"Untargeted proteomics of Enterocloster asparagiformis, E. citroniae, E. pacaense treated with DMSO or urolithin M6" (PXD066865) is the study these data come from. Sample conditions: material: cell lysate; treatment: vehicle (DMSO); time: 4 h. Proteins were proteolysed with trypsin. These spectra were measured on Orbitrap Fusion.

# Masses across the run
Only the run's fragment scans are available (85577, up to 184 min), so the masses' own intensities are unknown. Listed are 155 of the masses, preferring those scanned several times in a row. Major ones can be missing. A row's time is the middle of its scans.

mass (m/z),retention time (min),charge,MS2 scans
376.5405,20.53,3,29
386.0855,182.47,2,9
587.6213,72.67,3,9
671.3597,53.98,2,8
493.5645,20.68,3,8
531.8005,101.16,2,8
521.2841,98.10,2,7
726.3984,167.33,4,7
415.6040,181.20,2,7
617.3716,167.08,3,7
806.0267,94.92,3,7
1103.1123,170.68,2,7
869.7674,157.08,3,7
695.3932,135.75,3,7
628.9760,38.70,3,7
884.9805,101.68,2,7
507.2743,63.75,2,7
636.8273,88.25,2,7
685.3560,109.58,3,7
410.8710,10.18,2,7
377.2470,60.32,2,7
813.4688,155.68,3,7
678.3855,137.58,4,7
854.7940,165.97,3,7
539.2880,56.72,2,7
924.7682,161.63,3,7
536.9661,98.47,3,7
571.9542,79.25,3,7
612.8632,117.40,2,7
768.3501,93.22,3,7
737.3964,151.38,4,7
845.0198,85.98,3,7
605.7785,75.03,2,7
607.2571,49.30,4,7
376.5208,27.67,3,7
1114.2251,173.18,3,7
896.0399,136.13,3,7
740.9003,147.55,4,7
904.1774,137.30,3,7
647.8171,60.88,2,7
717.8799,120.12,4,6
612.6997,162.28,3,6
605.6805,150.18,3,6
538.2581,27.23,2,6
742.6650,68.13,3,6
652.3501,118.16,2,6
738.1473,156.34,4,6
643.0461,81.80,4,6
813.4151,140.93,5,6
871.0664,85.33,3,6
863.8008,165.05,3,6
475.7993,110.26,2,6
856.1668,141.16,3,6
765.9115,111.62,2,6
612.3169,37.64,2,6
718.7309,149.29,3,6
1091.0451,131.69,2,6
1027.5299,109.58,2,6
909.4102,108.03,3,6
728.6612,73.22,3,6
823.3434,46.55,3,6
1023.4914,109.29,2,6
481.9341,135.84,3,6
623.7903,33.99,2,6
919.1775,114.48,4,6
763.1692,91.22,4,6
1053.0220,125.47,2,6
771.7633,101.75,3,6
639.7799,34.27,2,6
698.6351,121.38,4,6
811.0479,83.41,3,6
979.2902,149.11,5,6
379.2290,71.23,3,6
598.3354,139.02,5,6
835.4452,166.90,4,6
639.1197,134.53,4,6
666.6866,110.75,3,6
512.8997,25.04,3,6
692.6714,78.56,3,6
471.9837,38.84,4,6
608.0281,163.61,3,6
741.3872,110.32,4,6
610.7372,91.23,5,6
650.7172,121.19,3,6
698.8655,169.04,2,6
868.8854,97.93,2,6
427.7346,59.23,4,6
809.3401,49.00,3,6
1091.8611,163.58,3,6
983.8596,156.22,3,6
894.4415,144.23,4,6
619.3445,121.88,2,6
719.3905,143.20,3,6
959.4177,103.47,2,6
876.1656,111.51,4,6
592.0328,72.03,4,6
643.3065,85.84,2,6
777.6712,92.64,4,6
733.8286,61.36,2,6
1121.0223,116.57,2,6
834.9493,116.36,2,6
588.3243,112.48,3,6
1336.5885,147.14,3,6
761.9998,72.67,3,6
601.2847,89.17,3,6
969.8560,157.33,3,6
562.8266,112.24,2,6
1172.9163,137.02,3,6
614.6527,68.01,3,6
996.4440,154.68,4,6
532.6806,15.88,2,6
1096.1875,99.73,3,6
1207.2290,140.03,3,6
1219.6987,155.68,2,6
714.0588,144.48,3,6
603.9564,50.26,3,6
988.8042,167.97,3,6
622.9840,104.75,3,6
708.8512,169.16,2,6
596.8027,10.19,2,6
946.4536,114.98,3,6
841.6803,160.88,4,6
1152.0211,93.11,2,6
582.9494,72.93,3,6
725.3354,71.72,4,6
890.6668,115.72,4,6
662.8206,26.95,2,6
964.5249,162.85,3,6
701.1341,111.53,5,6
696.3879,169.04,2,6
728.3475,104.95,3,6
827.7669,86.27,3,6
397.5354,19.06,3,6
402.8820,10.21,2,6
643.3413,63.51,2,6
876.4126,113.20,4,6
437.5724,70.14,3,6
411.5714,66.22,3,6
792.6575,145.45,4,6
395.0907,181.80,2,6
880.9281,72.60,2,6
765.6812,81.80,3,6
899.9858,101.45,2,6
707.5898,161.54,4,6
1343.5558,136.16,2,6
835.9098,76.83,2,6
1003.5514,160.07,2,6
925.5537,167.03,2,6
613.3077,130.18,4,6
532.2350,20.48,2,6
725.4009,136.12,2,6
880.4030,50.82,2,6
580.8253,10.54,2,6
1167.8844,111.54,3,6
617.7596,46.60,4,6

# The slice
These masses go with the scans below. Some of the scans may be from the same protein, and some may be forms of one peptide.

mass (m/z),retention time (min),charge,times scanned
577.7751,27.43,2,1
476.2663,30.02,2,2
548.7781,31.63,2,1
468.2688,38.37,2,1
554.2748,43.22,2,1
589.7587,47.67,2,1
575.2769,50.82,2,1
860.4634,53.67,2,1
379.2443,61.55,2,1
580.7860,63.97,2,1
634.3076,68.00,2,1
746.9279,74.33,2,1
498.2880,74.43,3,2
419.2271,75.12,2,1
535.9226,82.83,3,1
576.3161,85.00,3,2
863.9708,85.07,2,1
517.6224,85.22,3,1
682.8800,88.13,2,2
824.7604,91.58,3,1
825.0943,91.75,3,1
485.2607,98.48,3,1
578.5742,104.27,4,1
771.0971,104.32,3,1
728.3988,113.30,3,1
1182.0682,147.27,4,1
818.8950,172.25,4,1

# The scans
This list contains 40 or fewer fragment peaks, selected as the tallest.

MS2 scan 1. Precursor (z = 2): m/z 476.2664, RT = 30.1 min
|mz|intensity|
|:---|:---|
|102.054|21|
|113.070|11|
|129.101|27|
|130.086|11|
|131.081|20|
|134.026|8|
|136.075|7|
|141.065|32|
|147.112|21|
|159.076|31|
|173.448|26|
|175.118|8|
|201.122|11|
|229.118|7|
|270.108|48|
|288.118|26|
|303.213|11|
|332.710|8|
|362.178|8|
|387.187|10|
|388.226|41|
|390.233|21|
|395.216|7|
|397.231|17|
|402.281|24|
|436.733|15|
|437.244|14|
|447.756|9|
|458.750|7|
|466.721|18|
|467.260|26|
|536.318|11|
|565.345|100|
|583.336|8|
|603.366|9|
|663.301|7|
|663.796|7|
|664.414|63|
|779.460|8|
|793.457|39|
Annotation: y1 = 147.112; y2 = 303.213; y3 = 402.281; y4 = 565.345; y5 = 664.414; y5++ = 332.710; y6 = 793.457; y6++ = 397.231; y7++ = 447.756; b2 = 159.076; b3 = 288.118; b4 = 387.187; y1-H2O = 129.101; y1-NH3 = 130.086; y6-H2O++ = 388.226; b2-H2O = 141.065; b3-H2O = 270.108; a2 = 131.081; precursor-H2O++ = 467.260; internal-EV-CO = 201.122; internal-EV = 229.118; immonium E = 102.054; immonium Y = 136.075
Proposed sequence: GTEVYVRK, 99%

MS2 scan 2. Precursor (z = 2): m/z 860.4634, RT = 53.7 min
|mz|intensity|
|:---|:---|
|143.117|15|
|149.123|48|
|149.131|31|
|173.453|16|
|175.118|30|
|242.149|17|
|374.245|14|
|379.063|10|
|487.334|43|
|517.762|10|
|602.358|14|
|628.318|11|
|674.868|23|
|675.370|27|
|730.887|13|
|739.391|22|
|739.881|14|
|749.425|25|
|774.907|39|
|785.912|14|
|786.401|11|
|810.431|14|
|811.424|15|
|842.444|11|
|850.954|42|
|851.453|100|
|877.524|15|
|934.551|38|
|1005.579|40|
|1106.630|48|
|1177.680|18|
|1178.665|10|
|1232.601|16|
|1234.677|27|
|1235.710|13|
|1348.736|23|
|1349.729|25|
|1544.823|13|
Annotation: none made
Proposed sequence: none found
Seems to contain ions of: VAAENGATAGKFDLAKR [z=2] - y1 = 175.118; b3 = 242.149; y4 = 487.334; y5 = 602.358; y6 = 749.425; y7 = 877.524; y8 = 934.551; y9 = 1005.579; y10 = 1106.630; y13 = 1348.736

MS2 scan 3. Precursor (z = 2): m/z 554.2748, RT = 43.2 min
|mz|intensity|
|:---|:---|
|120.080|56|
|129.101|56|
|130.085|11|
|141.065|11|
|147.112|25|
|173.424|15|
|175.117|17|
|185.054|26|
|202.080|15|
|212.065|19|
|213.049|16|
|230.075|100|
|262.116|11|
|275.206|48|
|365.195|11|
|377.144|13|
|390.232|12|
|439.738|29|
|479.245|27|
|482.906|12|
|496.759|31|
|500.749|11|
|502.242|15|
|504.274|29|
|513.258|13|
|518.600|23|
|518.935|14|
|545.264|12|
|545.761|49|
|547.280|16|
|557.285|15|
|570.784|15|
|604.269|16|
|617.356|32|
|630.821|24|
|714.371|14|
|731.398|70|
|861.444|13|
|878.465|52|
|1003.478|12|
Annotation: none made
Proposed sequence: no confident match

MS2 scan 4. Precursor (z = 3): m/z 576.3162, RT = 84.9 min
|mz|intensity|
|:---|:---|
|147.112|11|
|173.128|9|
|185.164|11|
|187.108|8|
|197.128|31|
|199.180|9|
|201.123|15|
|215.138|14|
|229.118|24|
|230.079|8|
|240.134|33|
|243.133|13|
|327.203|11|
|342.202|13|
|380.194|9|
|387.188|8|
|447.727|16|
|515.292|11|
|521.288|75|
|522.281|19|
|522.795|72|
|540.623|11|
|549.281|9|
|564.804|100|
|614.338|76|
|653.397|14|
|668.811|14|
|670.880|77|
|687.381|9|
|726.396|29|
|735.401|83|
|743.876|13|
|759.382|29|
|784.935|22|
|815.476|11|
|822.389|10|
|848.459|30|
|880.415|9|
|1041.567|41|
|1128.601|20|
Annotation: y1 = 147.112; y7 = 815.476; y9 = 1041.567; y9++ = 521.288; y10 = 1128.601; y10++ = 564.804; y11++ = 614.338; y12++ = 670.880; y13++ = 735.401; y14++ = 784.935; b4 = 387.188; y13-H2O++ = 726.396; b3-H2O = 240.134; internal-TV-CO = 173.128; internal-VS = 187.108; internal-TV = 201.123; internal-EL-CO = 215.138; internal-VE = 229.118; internal-EL = 243.133; internal-VEL = 342.202
Proposed sequence: GTVELVSPEGDRINLK, 99%

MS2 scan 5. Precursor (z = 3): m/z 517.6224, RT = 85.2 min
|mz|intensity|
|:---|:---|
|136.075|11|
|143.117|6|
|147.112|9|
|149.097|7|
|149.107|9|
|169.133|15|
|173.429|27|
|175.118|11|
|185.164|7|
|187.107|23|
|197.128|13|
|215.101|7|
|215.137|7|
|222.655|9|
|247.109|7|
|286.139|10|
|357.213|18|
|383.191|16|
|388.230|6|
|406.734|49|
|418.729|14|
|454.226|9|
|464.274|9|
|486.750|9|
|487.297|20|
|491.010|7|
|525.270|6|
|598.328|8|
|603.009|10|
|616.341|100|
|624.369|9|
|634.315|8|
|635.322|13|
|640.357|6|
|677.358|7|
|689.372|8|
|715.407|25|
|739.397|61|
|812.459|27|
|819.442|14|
Annotation: y1 = 175.118; y3 = 388.230; y4 = 487.297; y5 = 616.341; y6 = 715.407; y7 = 812.459; y7++ = 406.734; b3 = 357.213; b6 = 624.369; b7 = 739.397; b8++ = 418.729; y5-H2O = 598.328; internal-PV-CO = 169.133; internal-PV = 197.128; internal-LGD = 286.139; internal-PLGD = 383.191
Proposed sequence: K[Carboxymethyl]VAPLGDPVEVNVR, 75%; alternatively another sequence or form, 25%

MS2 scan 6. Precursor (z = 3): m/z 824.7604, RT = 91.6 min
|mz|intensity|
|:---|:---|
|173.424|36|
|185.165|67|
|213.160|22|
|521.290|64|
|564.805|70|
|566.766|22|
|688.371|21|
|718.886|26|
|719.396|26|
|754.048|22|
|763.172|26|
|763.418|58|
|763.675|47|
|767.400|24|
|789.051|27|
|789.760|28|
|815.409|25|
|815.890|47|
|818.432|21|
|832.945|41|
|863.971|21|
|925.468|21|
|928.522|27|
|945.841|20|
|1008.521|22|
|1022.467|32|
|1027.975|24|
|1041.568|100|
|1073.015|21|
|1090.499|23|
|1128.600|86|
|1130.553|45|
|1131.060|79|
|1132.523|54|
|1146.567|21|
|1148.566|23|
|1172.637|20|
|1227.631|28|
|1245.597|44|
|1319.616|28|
Compared with scan 4, the neutral mass is about 745.33 Da heavier. Recurring here: scan 4's y9, y9++, y10 and y10++. Moved by the same mass: scan 4's b4 to 1132.523 (b10 here).
Annotation: y9 = 1041.568; y9++ = 521.290; y10 = 1128.600; y10++ = 564.805; y16++ = 863.971; y18++ = 1008.521; y20++ = 1130.553; y20+++ = 754.048; b2 = 213.160; b10 = 1132.523; b10++ = 566.766; b11 = 1245.597; a2 = 185.165; y20++ M+1 = 1131.060
Proposed sequence: VIDEC[+58.0055]KGTVELVSPEGDRINLK, 90%

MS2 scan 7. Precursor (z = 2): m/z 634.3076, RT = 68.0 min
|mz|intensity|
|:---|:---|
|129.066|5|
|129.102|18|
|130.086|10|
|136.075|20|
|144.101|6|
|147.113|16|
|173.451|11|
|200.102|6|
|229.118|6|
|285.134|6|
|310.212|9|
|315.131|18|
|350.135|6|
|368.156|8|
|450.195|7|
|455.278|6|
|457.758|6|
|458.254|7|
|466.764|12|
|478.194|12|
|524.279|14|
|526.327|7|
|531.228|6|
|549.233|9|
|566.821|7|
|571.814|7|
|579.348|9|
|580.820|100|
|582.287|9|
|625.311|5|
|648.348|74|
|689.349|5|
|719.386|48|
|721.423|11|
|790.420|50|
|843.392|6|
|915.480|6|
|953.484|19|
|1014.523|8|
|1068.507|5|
Annotation: y5 = 648.348; y6 = 719.386; y7 = 790.420; y8 = 953.484; y9 = 1068.507; b2 = 129.066; b3 = 200.102; b4 = 315.131; b5 = 478.194; b6 = 549.233; a5 = 450.195; internal-ADY = 350.135; immonium Y = 136.075
Proposed sequence: AGADYAAPYVNR, 99%

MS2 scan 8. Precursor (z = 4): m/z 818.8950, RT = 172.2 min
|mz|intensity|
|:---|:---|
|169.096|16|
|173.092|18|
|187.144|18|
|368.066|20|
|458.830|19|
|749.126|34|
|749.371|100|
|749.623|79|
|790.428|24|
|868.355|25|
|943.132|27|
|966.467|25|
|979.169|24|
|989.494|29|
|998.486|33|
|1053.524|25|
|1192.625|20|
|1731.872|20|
Annotation: none made
Proposed sequence: none found

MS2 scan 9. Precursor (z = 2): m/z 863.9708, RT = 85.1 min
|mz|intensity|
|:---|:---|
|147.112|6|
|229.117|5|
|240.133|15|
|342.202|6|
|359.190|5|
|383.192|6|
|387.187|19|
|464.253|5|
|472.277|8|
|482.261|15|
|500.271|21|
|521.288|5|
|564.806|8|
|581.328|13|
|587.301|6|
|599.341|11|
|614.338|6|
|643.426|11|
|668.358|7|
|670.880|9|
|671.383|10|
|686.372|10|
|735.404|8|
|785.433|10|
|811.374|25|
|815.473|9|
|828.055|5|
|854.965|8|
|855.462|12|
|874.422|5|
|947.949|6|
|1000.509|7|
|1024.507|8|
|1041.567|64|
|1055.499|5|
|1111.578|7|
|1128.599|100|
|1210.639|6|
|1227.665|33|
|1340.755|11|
Same neutral mass as scan 4, at another charge and at about the same time. Shared peaks include scan 4's y7, y9, y9++, y10, y10++, y11++, y12++ and y13++.
Annotation: y1 = 147.112; y5 = 643.426; y7 = 815.473; y9 = 1041.567; y9++ = 521.288; y10 = 1128.599; y10++ = 564.806; y11 = 1227.665; y11++ = 614.338; y12 = 1340.755; y12++ = 670.880; y13++ = 735.404; b4 = 387.187; b5 = 500.271; b6 = 599.341; b7 = 686.372; y8-NH3++ = 464.253; y10-NH3 = 1111.578; y11-NH3 = 1210.639; b3-H2O = 240.133; b5-H2O = 482.261; b6-H2O = 581.328; b7-H2O = 668.358; a4 = 359.190; a5 = 472.277; precursor-H2O++ = 854.965; precursor-NH3++ = 855.462; internal-VE = 229.117; internal-VEL = 342.202; y12++ M+1 = 671.383
Proposed sequence: GTVELVSPEGDRINLK, 99%

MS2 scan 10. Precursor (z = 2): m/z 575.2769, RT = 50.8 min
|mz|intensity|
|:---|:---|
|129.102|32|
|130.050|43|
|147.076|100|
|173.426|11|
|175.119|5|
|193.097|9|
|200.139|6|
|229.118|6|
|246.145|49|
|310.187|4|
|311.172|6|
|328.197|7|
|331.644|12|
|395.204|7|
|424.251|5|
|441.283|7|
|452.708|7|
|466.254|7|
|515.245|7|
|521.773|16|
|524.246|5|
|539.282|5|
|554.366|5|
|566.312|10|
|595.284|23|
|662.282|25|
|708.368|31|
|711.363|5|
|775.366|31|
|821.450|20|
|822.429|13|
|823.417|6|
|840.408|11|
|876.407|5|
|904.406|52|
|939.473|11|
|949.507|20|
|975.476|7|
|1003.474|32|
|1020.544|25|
Annotation: y1 = 147.076; y2 = 246.145; b2 = 200.139; b5 = 515.245; b6 = 662.282; b6++ = 331.644; b7 = 775.366; b8 = 904.406; b8++ = 452.708; b9 = 1003.474; y1-NH3 = 130.050; y2-NH3 = 229.118; b7-CH4SO = 711.363; b8-CH4SO = 840.408; b9-CH4SO = 939.473; a8 = 876.407; a9 = 975.476
Proposed sequence: KADAEM[Oxidation]IEVQ, 99%
Probably co-isolated: KAQIIAEYGR [z=2] - y1 = 175.119; b3 = 328.197; y3 = 395.204; b4 = 441.283; y4 = 524.246; b5 = 554.366; y5 = 595.284; y6 = 708.368; y7 = 821.450; y8 = 949.507; y9 = 1020.544

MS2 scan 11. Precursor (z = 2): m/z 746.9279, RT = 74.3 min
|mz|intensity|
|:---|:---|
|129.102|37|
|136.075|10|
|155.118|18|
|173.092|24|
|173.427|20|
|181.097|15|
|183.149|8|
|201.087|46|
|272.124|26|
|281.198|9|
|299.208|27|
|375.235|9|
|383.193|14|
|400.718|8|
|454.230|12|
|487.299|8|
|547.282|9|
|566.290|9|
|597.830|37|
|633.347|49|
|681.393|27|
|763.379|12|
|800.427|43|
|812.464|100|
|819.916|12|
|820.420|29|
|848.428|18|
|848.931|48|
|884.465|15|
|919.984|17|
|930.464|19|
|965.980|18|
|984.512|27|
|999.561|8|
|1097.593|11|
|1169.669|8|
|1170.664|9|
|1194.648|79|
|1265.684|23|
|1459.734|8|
Annotation: y4 = 487.299; y7 = 812.464; y9 = 984.512; y10 = 1097.593; y11 = 1194.648; y11++ = 597.830; y12 = 1265.684; y12++ = 633.347; b3 = 299.208; b7 = 681.393; b3-H2O = 281.198; internal-PLGD = 383.193
Proposed sequence: KVAPLGDPVEVNVR, 90%

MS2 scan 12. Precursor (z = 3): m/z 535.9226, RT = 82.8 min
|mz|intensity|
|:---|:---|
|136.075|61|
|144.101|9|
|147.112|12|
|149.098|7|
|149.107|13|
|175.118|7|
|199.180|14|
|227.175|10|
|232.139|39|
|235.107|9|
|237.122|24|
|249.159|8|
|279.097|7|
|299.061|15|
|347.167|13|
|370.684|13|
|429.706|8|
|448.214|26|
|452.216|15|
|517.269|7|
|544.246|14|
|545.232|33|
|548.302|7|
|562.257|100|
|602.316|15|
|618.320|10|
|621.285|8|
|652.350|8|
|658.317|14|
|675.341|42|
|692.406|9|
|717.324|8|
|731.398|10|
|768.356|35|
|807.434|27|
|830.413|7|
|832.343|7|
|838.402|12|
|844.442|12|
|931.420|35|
Annotation: y1 = 175.118; y2 = 232.139; y3 = 347.167; y4 = 448.214; y5 = 562.257; y6 = 675.341; y7 = 838.402; b5 = 621.285; b6 = 768.356; b7 = 931.420; y5-H2O = 544.246; y5-NH3 = 545.232; y6-NH3 = 658.317; internal-DY = 279.097; immonium Y = 136.075
Proposed sequence: VDKDYFYLNTDGR, 99%

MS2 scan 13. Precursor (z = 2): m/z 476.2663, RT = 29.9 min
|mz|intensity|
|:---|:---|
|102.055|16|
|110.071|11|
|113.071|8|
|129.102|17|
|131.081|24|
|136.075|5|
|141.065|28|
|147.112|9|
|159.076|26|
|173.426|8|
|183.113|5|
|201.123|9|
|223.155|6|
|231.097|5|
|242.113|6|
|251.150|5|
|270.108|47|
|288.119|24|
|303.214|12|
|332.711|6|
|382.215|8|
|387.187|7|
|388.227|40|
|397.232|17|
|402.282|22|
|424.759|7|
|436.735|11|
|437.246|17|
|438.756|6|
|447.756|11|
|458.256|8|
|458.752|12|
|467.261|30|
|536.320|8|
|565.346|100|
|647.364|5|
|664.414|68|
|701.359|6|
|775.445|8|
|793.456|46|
The same precursor as scan 1 and at about the same time. Recurring here: that scan's y2, y3, y4, y5, y5++, y6, y6++ and y7++.
Annotation: y1 = 147.112; y2 = 303.214; y3 = 402.282; y4 = 565.346; y5 = 664.414; y5++ = 332.711; y6 = 793.456; y6++ = 397.232; y7++ = 447.756; b2 = 159.076; b3 = 288.119; b4 = 387.187; y1-H2O = 129.102; y6-H2O = 775.445; y6-H2O++ = 388.227; b2-H2O = 141.065; b3-H2O = 270.108; a2 = 131.081; precursor-H2O++ = 467.261; internal-TE = 231.097; immonium E = 102.055; immonium Y = 136.075
Proposed sequence: GTEVYVRK, 99%

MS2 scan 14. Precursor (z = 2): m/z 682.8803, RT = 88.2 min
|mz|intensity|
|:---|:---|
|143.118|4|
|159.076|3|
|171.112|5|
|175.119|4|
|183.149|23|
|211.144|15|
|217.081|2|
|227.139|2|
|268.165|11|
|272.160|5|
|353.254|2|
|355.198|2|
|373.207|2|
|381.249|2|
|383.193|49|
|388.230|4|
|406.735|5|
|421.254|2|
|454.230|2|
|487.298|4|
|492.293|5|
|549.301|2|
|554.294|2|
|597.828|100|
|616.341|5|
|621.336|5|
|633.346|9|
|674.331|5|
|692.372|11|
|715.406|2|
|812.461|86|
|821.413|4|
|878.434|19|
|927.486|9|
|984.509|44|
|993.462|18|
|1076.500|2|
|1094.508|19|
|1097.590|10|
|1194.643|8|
Against scan 11, this peptide measures about 128.10 Da lighter. The peaks in common include scan 11's y4, y7, y9, y10, y11, y11++ and y12++. Shifted by that mass: that scan's b3 to 171.112 (b2 here).
Annotation: y1 = 175.119; y3 = 388.230; y4 = 487.298; y5 = 616.341; y6 = 715.406; y7 = 812.461; y7++ = 406.735; y8 = 927.486; y9 = 984.509; y10 = 1097.590; y10++ = 549.301; y11 = 1194.643; y11++ = 597.828; y12++ = 633.346; b2 = 171.112; b3 = 268.165; b4 = 381.249; a2 = 143.118; a4 = 353.254; internal-PL-CO = 183.149; internal-PL = 211.144; internal-PLGD = 383.193
Proposed sequence: VAPLGDPVEVNVR, 99%

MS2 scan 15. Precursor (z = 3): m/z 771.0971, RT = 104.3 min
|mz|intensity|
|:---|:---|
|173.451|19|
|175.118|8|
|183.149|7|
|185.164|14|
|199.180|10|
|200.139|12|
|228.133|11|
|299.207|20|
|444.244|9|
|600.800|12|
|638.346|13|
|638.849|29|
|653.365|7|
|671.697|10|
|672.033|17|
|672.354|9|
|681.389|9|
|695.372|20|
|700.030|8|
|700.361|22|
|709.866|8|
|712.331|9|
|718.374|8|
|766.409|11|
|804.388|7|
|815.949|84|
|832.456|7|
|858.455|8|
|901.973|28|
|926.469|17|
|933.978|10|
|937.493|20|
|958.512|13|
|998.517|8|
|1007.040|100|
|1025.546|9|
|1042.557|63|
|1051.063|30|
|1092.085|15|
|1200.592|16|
Compared with scan 11, the neutral mass is about 818.43 Da heavier. The peaks in common include that scan's b3 and b7. Moved by the same mass, divided by the ion's charge: that scan's y11++ to 1007.040 (y18++ here), y12++ to 1042.557 (y19++ here).
Annotation: y1 = 175.118; y11++ = 653.365; y14++ = 815.949; y16++ = 901.973; y17++ = 958.512; y18++ = 1007.040; y18+++ = 671.697; y19++ = 1042.557; y19+++ = 695.372; y20++ = 1092.085; b3 = 299.207; b7 = 681.389; y18-NH3++ = 998.517; internal-PVEVNV = 638.346; y18+++ M+1 = 672.033
Proposed sequence: KVAPLGDPVEVNVRGYELSLR, 90%

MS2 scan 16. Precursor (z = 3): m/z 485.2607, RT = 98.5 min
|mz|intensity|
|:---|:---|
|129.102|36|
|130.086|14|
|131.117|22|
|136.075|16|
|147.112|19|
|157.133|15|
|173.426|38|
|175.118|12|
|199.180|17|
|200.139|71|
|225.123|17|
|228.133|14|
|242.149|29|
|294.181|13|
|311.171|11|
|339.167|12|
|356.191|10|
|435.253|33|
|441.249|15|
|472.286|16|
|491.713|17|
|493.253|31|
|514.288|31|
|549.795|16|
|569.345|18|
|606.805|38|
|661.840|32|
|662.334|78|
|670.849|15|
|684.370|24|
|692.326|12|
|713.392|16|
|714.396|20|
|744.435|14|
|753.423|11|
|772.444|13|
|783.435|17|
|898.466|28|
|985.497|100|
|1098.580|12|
Annotation: y1 = 147.112; y2 = 294.181; y3 = 441.249; y4 = 569.345; y5 = 684.370; y6 = 783.435; y7 = 898.466; y8 = 985.497; y8++ = 493.253; y9 = 1098.580; y9++ = 549.795; y11++ = 670.849; b2 = 242.149; b3 = 356.191; y1-H2O = 129.102; y1-NH3 = 130.086; y11-H2O++ = 661.840; y11-NH3++ = 662.334; b2-NH3 = 225.123; b3-NH3 = 339.167; internal-NI-CO = 200.139; internal-NI = 228.133
Proposed sequence: IQNISDVDKFFK, 99%

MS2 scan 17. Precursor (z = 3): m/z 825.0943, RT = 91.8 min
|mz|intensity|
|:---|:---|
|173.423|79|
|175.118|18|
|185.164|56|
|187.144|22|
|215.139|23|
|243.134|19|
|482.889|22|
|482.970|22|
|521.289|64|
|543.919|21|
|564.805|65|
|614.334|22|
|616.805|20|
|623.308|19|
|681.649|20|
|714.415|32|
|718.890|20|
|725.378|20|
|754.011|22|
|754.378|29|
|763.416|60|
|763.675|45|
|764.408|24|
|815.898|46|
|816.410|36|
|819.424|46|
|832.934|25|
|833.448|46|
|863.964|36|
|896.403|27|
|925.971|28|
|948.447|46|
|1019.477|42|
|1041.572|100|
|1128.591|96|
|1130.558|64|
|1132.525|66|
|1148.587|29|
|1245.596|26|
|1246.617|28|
Annotation: y9 = 1041.572; y9++ = 521.289; y10 = 1128.591; y10++ = 564.805; y11++ = 614.334; y16++ = 863.964; y20++ = 1130.558; b10 = 1132.525; b11 = 1245.596; b11++ = 623.308; a2 = 185.164; internal-EL-CO = 215.139; internal-EL = 243.134
Proposed sequence: VIDEC[+58.0055]KGTVELVSPEGDRINLK with an M+1 precursor, 90%

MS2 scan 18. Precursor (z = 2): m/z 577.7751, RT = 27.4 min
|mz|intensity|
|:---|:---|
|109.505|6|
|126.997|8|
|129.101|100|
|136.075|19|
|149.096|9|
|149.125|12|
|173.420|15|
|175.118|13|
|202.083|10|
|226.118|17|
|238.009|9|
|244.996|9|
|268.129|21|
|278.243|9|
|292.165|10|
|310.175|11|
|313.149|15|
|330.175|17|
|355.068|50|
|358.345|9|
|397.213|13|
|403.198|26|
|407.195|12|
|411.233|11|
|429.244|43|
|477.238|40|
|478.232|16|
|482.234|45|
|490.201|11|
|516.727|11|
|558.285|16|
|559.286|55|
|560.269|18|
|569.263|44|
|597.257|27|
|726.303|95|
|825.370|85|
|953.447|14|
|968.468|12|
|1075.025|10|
Annotation: y1 = 175.118; y4 = 482.234; y5 = 597.257; y6 = 726.303; y7 = 825.370; y8++ = 477.238; b2 = 202.083; b3 = 330.175; b4 = 429.244; b5 = 558.285; b3-NH3 = 313.149; b4-H2O = 411.233; precursor-NH3++ = 569.263; immonium Y = 136.075
Proposed sequence: SNKVEDGYSR, 99%

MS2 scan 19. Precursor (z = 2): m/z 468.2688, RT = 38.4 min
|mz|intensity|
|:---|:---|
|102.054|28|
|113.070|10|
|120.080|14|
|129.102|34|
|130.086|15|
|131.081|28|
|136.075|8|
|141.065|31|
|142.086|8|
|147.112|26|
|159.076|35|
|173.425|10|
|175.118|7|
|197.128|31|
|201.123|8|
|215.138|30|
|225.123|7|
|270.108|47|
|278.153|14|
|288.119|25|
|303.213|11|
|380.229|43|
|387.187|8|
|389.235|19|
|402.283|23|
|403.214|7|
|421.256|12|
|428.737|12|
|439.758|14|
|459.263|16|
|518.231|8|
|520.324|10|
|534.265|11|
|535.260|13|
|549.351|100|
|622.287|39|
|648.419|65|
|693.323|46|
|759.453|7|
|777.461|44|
Annotation: y1 = 147.112; y2 = 303.213; y3 = 402.283; y4 = 549.351; y5 = 648.419; y6 = 777.461; y6++ = 389.235; y7++ = 439.758; b2 = 159.076; b3 = 288.119; b4 = 387.187; y1-H2O = 129.102; y1-NH3 = 130.086; y6-H2O = 759.453; y6-H2O++ = 380.229; b2-H2O = 141.065; b3-H2O = 270.108; a2 = 131.081; precursor-H2O++ = 459.263; immonium E = 102.054; immonium F = 120.080
Proposed sequence: GTEVFVRK, 99%

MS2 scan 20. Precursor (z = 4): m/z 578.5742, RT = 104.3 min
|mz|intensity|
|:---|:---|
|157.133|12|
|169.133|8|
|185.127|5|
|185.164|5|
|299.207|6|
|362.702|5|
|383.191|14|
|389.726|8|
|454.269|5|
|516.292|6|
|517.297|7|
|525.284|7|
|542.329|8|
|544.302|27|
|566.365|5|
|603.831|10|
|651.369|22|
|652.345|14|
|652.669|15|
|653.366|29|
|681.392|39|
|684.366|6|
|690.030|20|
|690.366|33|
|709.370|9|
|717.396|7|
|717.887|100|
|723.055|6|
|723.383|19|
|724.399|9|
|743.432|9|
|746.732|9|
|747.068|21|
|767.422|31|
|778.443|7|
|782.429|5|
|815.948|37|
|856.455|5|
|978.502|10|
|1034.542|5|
The same neutral mass as scan 15, at another charge and at about the same time. The peaks in common include scan 15's b3, b7, y11++ and y14++.
Annotation: y10++ = 603.831; y11++ = 653.366; y12++ = 717.887; y13++ = 767.422; y14++ = 815.948; y14+++ = 544.302; b3 = 299.207; b6 = 566.365; b7 = 681.392; b8 = 778.443; b8++ = 389.726; y12-NH3++ = 709.370; internal-PLGD = 383.191
Proposed sequence: KVAPLGDPVEVNVRGYELSLR, 90%

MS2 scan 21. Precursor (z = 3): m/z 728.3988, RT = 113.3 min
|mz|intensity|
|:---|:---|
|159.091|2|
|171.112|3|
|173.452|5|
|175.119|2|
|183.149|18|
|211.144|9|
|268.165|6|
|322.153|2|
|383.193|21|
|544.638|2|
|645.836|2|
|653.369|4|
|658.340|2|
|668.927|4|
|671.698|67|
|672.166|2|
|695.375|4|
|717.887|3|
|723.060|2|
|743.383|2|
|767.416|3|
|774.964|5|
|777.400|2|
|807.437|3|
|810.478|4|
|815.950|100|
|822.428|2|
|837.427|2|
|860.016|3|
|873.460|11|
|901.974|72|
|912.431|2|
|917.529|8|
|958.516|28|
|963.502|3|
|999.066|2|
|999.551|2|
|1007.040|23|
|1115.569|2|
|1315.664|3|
Against scan 20, this peptide measures about 128.09 Da lighter. Shared peaks include scan 20's y11++, y12++, y13++ and y14++. Shifted by that mass: that scan's b3 to 171.112 (b2 here).
Annotation: y1 = 175.119; y11++ = 653.369; y12++ = 717.887; y13++ = 767.416; y14++ = 815.950; y15++ = 873.460; y16++ = 901.974; y17++ = 958.516; y18++ = 1007.040; y18+++ = 671.698; y19+++ = 695.375; b2 = 171.112; b3 = 268.165; y14-NH3++ = 807.437; internal-PL-CO = 183.149; internal-PL = 211.144; internal-PLGD = 383.193
Proposed sequence: VAPLGDPVEVNVRGYELSLR, 90%

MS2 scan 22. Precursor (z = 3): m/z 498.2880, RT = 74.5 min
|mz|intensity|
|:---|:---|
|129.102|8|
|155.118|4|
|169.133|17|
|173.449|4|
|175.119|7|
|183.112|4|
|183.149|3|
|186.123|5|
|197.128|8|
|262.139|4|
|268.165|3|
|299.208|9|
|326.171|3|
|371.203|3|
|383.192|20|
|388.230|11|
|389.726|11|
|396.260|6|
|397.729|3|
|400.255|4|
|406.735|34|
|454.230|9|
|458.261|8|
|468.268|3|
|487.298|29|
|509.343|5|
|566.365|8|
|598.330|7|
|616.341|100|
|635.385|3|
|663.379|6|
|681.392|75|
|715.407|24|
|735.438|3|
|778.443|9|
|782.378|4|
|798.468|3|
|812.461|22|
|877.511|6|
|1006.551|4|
Same neutral mass as scan 11, at another charge and at about the same time. Recurring here: that scan's b3, b7, y4 and y7.
Annotation: y1 = 175.119; y3 = 388.230; y4 = 487.298; y5 = 616.341; y6 = 715.407; y7 = 812.461; y7++ = 406.735; b3 = 299.208; b4 = 396.260; b5 = 509.343; b6 = 566.365; b7 = 681.392; b8 = 778.443; b8++ = 389.726; b9 = 877.511; b10 = 1006.551; y3-NH3 = 371.203; y5-H2O = 598.330; y7-H2O++ = 397.729; b7-H2O = 663.379; internal-PV-CO = 169.133; internal-PV = 197.128; internal-VAP = 268.165; internal-PVE = 326.171; internal-PLGD = 383.192
Proposed sequence: KVAPLGDPVEVNVR, 99%

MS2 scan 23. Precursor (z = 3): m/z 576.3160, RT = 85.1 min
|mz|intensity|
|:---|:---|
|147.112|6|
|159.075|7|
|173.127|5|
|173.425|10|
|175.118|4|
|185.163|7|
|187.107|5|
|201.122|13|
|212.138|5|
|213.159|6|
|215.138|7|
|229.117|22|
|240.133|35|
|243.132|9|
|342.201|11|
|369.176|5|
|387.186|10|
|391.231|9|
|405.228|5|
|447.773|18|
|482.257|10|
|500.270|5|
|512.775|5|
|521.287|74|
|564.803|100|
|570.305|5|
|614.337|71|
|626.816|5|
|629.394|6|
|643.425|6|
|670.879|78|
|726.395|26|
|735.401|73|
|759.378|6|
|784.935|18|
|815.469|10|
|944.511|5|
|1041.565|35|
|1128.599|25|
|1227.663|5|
Same precursor as scan 4 and at about the same time. Recurring here: that scan's y9, y9++, y10, y10++, y11++, y12++, y13++ and y14++.
Annotation: y1 = 147.112; y5 = 643.425; y7 = 815.469; y8 = 944.511; y9 = 1041.565; y9++ = 521.287; y10 = 1128.599; y10++ = 564.803; y11 = 1227.663; y11++ = 614.337; y12++ = 670.879; y13++ = 735.401; y14++ = 784.935; b2 = 159.075; b4 = 387.186; b5 = 500.270; y9-NH3++ = 512.775; y13-H2O++ = 726.395; b3-H2O = 240.133; b4-H2O = 369.176; b5-H2O = 482.257; precursor-H2O+++ = 570.305; internal-TV-CO = 173.127; internal-LV-CO = 185.163; internal-VS = 187.107; internal-TV = 201.122; internal-LV = 213.159; internal-EL-CO = 215.138; internal-VE = 229.117; internal-EL = 243.132; internal-VEL = 342.201
Proposed sequence: GTVELVSPEGDRINLK, 99%

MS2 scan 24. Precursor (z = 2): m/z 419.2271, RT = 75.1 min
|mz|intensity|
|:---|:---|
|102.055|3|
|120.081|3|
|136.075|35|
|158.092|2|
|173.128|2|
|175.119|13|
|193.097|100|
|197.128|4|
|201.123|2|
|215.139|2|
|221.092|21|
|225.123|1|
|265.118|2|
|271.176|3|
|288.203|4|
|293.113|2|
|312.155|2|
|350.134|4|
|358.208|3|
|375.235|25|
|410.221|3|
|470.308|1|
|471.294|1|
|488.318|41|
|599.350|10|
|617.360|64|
Annotation: y1 = 175.119; y2 = 288.203; y3 = 375.235; y4 = 488.318; y5 = 617.360; b2 = 221.092; b3 = 350.134; y1-NH3 = 158.092; y2-NH3 = 271.176; y3-NH3 = 358.208; y4-H2O = 470.308; y4-NH3 = 471.294; y5-H2O = 599.350; a2 = 193.097; precursor-H2O++ = 410.221; internal-LS-CO = 173.128; internal-LS = 201.123; internal-YE-CO = 265.118; internal-YE = 293.113; immonium E = 102.055; immonium Y = 136.075
Proposed sequence: GYELSLR, 99%

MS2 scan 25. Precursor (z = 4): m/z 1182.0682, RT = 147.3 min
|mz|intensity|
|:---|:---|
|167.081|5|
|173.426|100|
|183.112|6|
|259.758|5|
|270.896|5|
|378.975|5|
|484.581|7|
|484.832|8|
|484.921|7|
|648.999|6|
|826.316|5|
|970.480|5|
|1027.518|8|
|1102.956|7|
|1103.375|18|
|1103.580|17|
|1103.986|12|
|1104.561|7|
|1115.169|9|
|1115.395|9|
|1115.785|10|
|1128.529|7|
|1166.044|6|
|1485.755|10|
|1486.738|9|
Annotation: none made
Proposed sequence: none found

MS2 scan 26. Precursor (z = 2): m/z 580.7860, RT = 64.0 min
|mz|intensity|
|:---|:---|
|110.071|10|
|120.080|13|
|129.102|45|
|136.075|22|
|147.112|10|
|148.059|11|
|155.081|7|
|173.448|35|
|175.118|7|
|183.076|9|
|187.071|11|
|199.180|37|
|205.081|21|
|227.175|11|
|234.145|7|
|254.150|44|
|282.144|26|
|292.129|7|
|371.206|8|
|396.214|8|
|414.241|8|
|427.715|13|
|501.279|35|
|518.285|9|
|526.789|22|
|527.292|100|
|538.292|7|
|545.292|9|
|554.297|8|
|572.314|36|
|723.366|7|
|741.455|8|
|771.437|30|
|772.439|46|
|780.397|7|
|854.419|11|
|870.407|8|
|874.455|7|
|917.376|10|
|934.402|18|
Annotation: y1 = 148.059; y2 = 205.081; y7 = 934.402; b2 = 227.175; y2-H2O = 187.071; y7-NH3 = 917.376; a2 = 199.180; immonium Y = 136.075
Proposed sequence: LIKYM[Oxidation]YQGE, 90%

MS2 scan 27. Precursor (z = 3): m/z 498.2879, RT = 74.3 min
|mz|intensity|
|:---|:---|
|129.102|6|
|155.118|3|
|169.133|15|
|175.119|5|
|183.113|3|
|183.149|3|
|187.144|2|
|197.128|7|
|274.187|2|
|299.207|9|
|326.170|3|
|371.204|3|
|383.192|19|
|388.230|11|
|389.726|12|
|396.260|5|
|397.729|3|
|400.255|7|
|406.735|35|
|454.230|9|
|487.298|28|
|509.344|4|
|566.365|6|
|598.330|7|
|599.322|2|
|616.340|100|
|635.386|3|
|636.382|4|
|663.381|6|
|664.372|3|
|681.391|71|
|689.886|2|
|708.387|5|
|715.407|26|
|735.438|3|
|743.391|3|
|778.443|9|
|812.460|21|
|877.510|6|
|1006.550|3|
The same precursor as scan 22 and at about the same time. Recurring here: scan 22's b10, y1, y3, y4, y5, y6, y7 and y7++.
Annotation: y1 = 175.119; y2 = 274.187; y3 = 388.230; y4 = 487.298; y5 = 616.340; y6 = 715.407; y7 = 812.460; y7++ = 406.735; b3 = 299.207; b4 = 396.260; b5 = 509.344; b6 = 566.365; b7 = 681.391; b8 = 778.443; b8++ = 389.726; b9 = 877.510; b10 = 1006.550; y3-NH3 = 371.204; y5-H2O = 598.330; y7-H2O++ = 397.729; b7-H2O = 663.381; internal-PV-CO = 169.133; internal-PV = 197.128; internal-PVE = 326.170; internal-PLGD = 383.192
Proposed sequence: KVAPLGDPVEVNVR, 99%

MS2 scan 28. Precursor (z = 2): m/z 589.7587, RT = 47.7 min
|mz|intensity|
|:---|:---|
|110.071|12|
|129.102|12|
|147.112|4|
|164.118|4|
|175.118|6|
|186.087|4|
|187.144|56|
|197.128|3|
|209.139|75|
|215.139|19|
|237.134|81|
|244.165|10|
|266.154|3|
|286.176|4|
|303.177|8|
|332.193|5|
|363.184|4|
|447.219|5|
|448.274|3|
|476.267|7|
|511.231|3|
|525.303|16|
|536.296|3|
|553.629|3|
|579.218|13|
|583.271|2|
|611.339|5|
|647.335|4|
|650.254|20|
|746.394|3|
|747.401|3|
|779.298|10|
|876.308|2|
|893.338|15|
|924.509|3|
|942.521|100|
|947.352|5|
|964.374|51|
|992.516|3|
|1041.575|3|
Annotation: y1 = 175.118; y3 = 303.177; y5 = 579.218; y6 = 650.254; y7 = 779.298; y8 = 893.338; y9 = 964.374; b2 = 215.139; b3 = 286.176; y8-NH3 = 876.308; y9-NH3 = 947.352; b2-H2O = 197.128; b6-NH3 = 583.271; a2 = 187.144
Proposed sequence: TIANEAC[+58.0055]DAGR, 90%
Probably co-isolated: HVPVVTVDGQK [z=2] - y1 = 147.112; b2 = 237.134; y3 = 332.193; y4 = 447.219; y6 = 647.335; y9 = 942.521

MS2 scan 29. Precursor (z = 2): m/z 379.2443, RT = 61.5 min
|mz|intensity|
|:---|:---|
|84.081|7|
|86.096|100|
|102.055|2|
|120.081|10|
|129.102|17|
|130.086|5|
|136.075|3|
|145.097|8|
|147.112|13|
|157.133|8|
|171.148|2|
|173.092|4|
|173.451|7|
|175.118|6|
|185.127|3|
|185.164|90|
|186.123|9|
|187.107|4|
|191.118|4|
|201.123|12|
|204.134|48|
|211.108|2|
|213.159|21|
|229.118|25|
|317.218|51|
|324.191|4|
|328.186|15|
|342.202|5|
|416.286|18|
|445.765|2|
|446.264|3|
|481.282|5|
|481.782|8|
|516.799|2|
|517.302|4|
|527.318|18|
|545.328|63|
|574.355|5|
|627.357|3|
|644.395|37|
Annotation: y1 = 147.112; y2 = 204.134; y3 = 317.218; y4 = 416.286; y5 = 545.328; y6 = 644.395; b2 = 213.159; b3 = 342.202; y1-H2O = 129.102; y1-NH3 = 130.086; y2-H2O = 186.123; y2-NH3 = 187.107; y5-H2O = 527.318; b3-H2O = 324.191; a2 = 185.164; internal-VE-CO = 201.123; internal-VE-H2O = 211.108; internal-VE = 229.118; internal-VEV = 328.186; immonium K-NH3 = 84.081; immonium L/I = 86.096; immonium E = 102.055
Proposed sequence: IVEVLGK, 99%

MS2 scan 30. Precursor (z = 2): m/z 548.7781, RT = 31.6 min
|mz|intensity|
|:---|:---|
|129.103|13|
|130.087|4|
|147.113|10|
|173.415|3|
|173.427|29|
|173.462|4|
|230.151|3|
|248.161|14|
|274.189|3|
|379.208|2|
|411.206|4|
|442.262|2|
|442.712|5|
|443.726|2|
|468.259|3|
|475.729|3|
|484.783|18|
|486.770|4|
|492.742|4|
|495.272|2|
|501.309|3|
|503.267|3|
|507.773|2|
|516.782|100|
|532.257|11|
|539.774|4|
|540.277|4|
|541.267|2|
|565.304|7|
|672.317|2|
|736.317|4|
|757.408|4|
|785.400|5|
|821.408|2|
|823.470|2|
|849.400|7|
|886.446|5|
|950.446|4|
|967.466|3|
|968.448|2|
Annotation: y1 = 147.113; y2 = 248.161; y5 = 565.304; b4 = 532.257; b6 = 736.317; b7 = 849.400; b8 = 950.446; b8++ = 475.729; y1-H2O = 129.103; y1-NH3 = 130.087; y2-H2O = 230.151; y5-CH4SO = 501.309; b4-CH4SO = 468.259; b6-CH4SO = 672.317; b7-CH4SO = 785.400; b8-CH4SO = 886.446; a7 = 821.408; precursor-CH4SO++ = 516.782; precursor-H2O++ = 539.774; precursor-H2O++ M+1 = 540.277
Proposed sequence: RIM[Oxidation]DM[Oxidation]GITK, 80%; alternatively another sequence or form, 20%

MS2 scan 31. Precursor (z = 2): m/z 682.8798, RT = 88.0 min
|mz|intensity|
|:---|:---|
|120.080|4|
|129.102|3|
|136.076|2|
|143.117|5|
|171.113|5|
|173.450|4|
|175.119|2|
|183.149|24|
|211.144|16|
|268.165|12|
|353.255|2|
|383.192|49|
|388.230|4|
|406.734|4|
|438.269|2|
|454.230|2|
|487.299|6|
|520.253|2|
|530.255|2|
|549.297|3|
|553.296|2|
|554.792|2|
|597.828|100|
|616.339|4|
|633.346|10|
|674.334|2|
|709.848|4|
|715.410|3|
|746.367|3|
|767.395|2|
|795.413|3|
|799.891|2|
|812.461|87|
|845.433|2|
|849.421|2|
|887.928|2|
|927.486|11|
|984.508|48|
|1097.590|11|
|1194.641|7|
The same precursor as scan 14 and at about the same time. Shared peaks include scan 14's y7++, y8, y9, y10, y10++, y11, y11++ and y12++.
Annotation: y1 = 175.119; y3 = 388.230; y4 = 487.299; y5 = 616.339; y6 = 715.410; y7 = 812.461; y7++ = 406.734; y8 = 927.486; y9 = 984.508; y10 = 1097.590; y10++ = 549.297; y11 = 1194.641; y11++ = 597.828; y12++ = 633.346; b2 = 171.113; b3 = 268.165; b5 = 438.269; b6 = 553.296; a2 = 143.117; internal-PL-CO = 183.149; internal-PL = 211.144; internal-PLGD = 383.192
Proposed sequence: VAPLGDPVEVNVR, 99%

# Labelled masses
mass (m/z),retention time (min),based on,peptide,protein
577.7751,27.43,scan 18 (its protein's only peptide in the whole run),SNKVEDGYSR,Uncharacterized protein (A0ABV2G2X2) (rests on one peptide)
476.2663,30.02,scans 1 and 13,GTEVYVRK,Ferrous iron transport protein A (A0A3E2VNW2)
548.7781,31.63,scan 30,RIM[Oxidation]DM[Oxidation]GITK (uncertain),"Ferrous iron transport protein A (A0A3E2VNW2), if the peptide is right"
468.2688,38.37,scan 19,GTEVFVRK,a variant or close relative of Ferrous iron transport protein A (A0A3E2VNW2)
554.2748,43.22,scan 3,unassigned,-
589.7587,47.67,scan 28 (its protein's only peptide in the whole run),TIANEAC[+58.0055]DAGR,rqcP (rests on one peptide)
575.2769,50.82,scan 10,KADAEM[Oxidation]IEVQ,Ferrous iron transport protein A (A0A3E2VNW2)
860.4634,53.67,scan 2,unassigned,-
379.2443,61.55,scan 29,IVEVLGK,Putative fructose-6-phosphate aldolase (C0CZP0)
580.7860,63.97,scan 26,LIKYM[Oxidation]YQGE,Polya polymerase (C0D1Y8)
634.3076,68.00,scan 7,AGADYAAPYVNR,Putative fructose-6-phosphate aldolase (C0CZP0)
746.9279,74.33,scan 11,KVAPLGDPVEVNVR,Ferrous iron transport protein A (A0A3E2VNW2)
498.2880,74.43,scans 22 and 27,KVAPLGDPVEVNVR,Ferrous iron transport protein A (A0A3E2VNW2)
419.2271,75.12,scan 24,GYELSLR,Ferrous iron transport protein A (A0A3E2VNW2)
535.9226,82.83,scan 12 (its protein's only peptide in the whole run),VDKDYFYLNTDGR,Cell wall-binding protein (A0AA41FCF3) (rests on one peptide)
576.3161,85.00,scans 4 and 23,GTVELVSPEGDRINLK,Polya polymerase (C0D1Y8)
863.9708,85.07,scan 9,GTVELVSPEGDRINLK,Polya polymerase (C0D1Y8)
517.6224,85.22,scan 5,K[Carboxymethyl]VAPLGDPVEVNVR (uncertain),"Ferrous iron transport protein A (A0A3E2VNW2), if the peptide is right"
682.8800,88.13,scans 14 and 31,VAPLGDPVEVNVR,Ferrous iron transport protein A (A0A3E2VNW2)
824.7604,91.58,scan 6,VIDEC[+58.0055]KGTVELVSPEGDRINLK,Polya polymerase (C0D1Y8)
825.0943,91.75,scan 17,VIDEC[+58.0055]KGTVELVSPEGDRINLK with an M+1 precursor,Polya polymerase (C0D1Y8)
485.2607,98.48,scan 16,IQNISDVDKFFK,Polya polymerase (C0D1Y8)
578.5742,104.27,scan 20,KVAPLGDPVEVNVRGYELSLR,Ferrous iron transport protein A (A0A3E2VNW2)
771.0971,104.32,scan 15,KVAPLGDPVEVNVRGYELSLR,Ferrous iron transport protein A (A0A3E2VNW2)
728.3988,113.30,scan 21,VAPLGDPVEVNVRGYELSLR,Ferrous iron transport protein A (A0A3E2VNW2)
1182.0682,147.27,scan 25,unassigned,-
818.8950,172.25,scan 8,unassigned,-

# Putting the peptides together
- Scans 1, 10, 11, 13, 14, 15, 19, 20, 21, 22, 24, 27 and 31: 8 peptides of Ferrous iron transport protein A (ABID13_003075, A0A3E2VNW2, Enterocloster citroniae) or of its close relatives. Scans 5 and 30 may belong here too.
- Scans 4, 6, 9, 16, 17, 23 and 26: 4 peptides of Polya polymerase (CLOSTASPAR_03277, C0D1Y8, [Clostridium] asparagiforme). These scans cover residues 3-36 and 70-78 of its 78 residues.
- Scans 7 and 29: 2 peptides of Putative fructose-6-phosphate aldolase (CLOSTASPAR_02467, C0CZP0, [Clostridium] asparagiforme). These scans cover residues 75-81 and 124-135 of its 226 residues.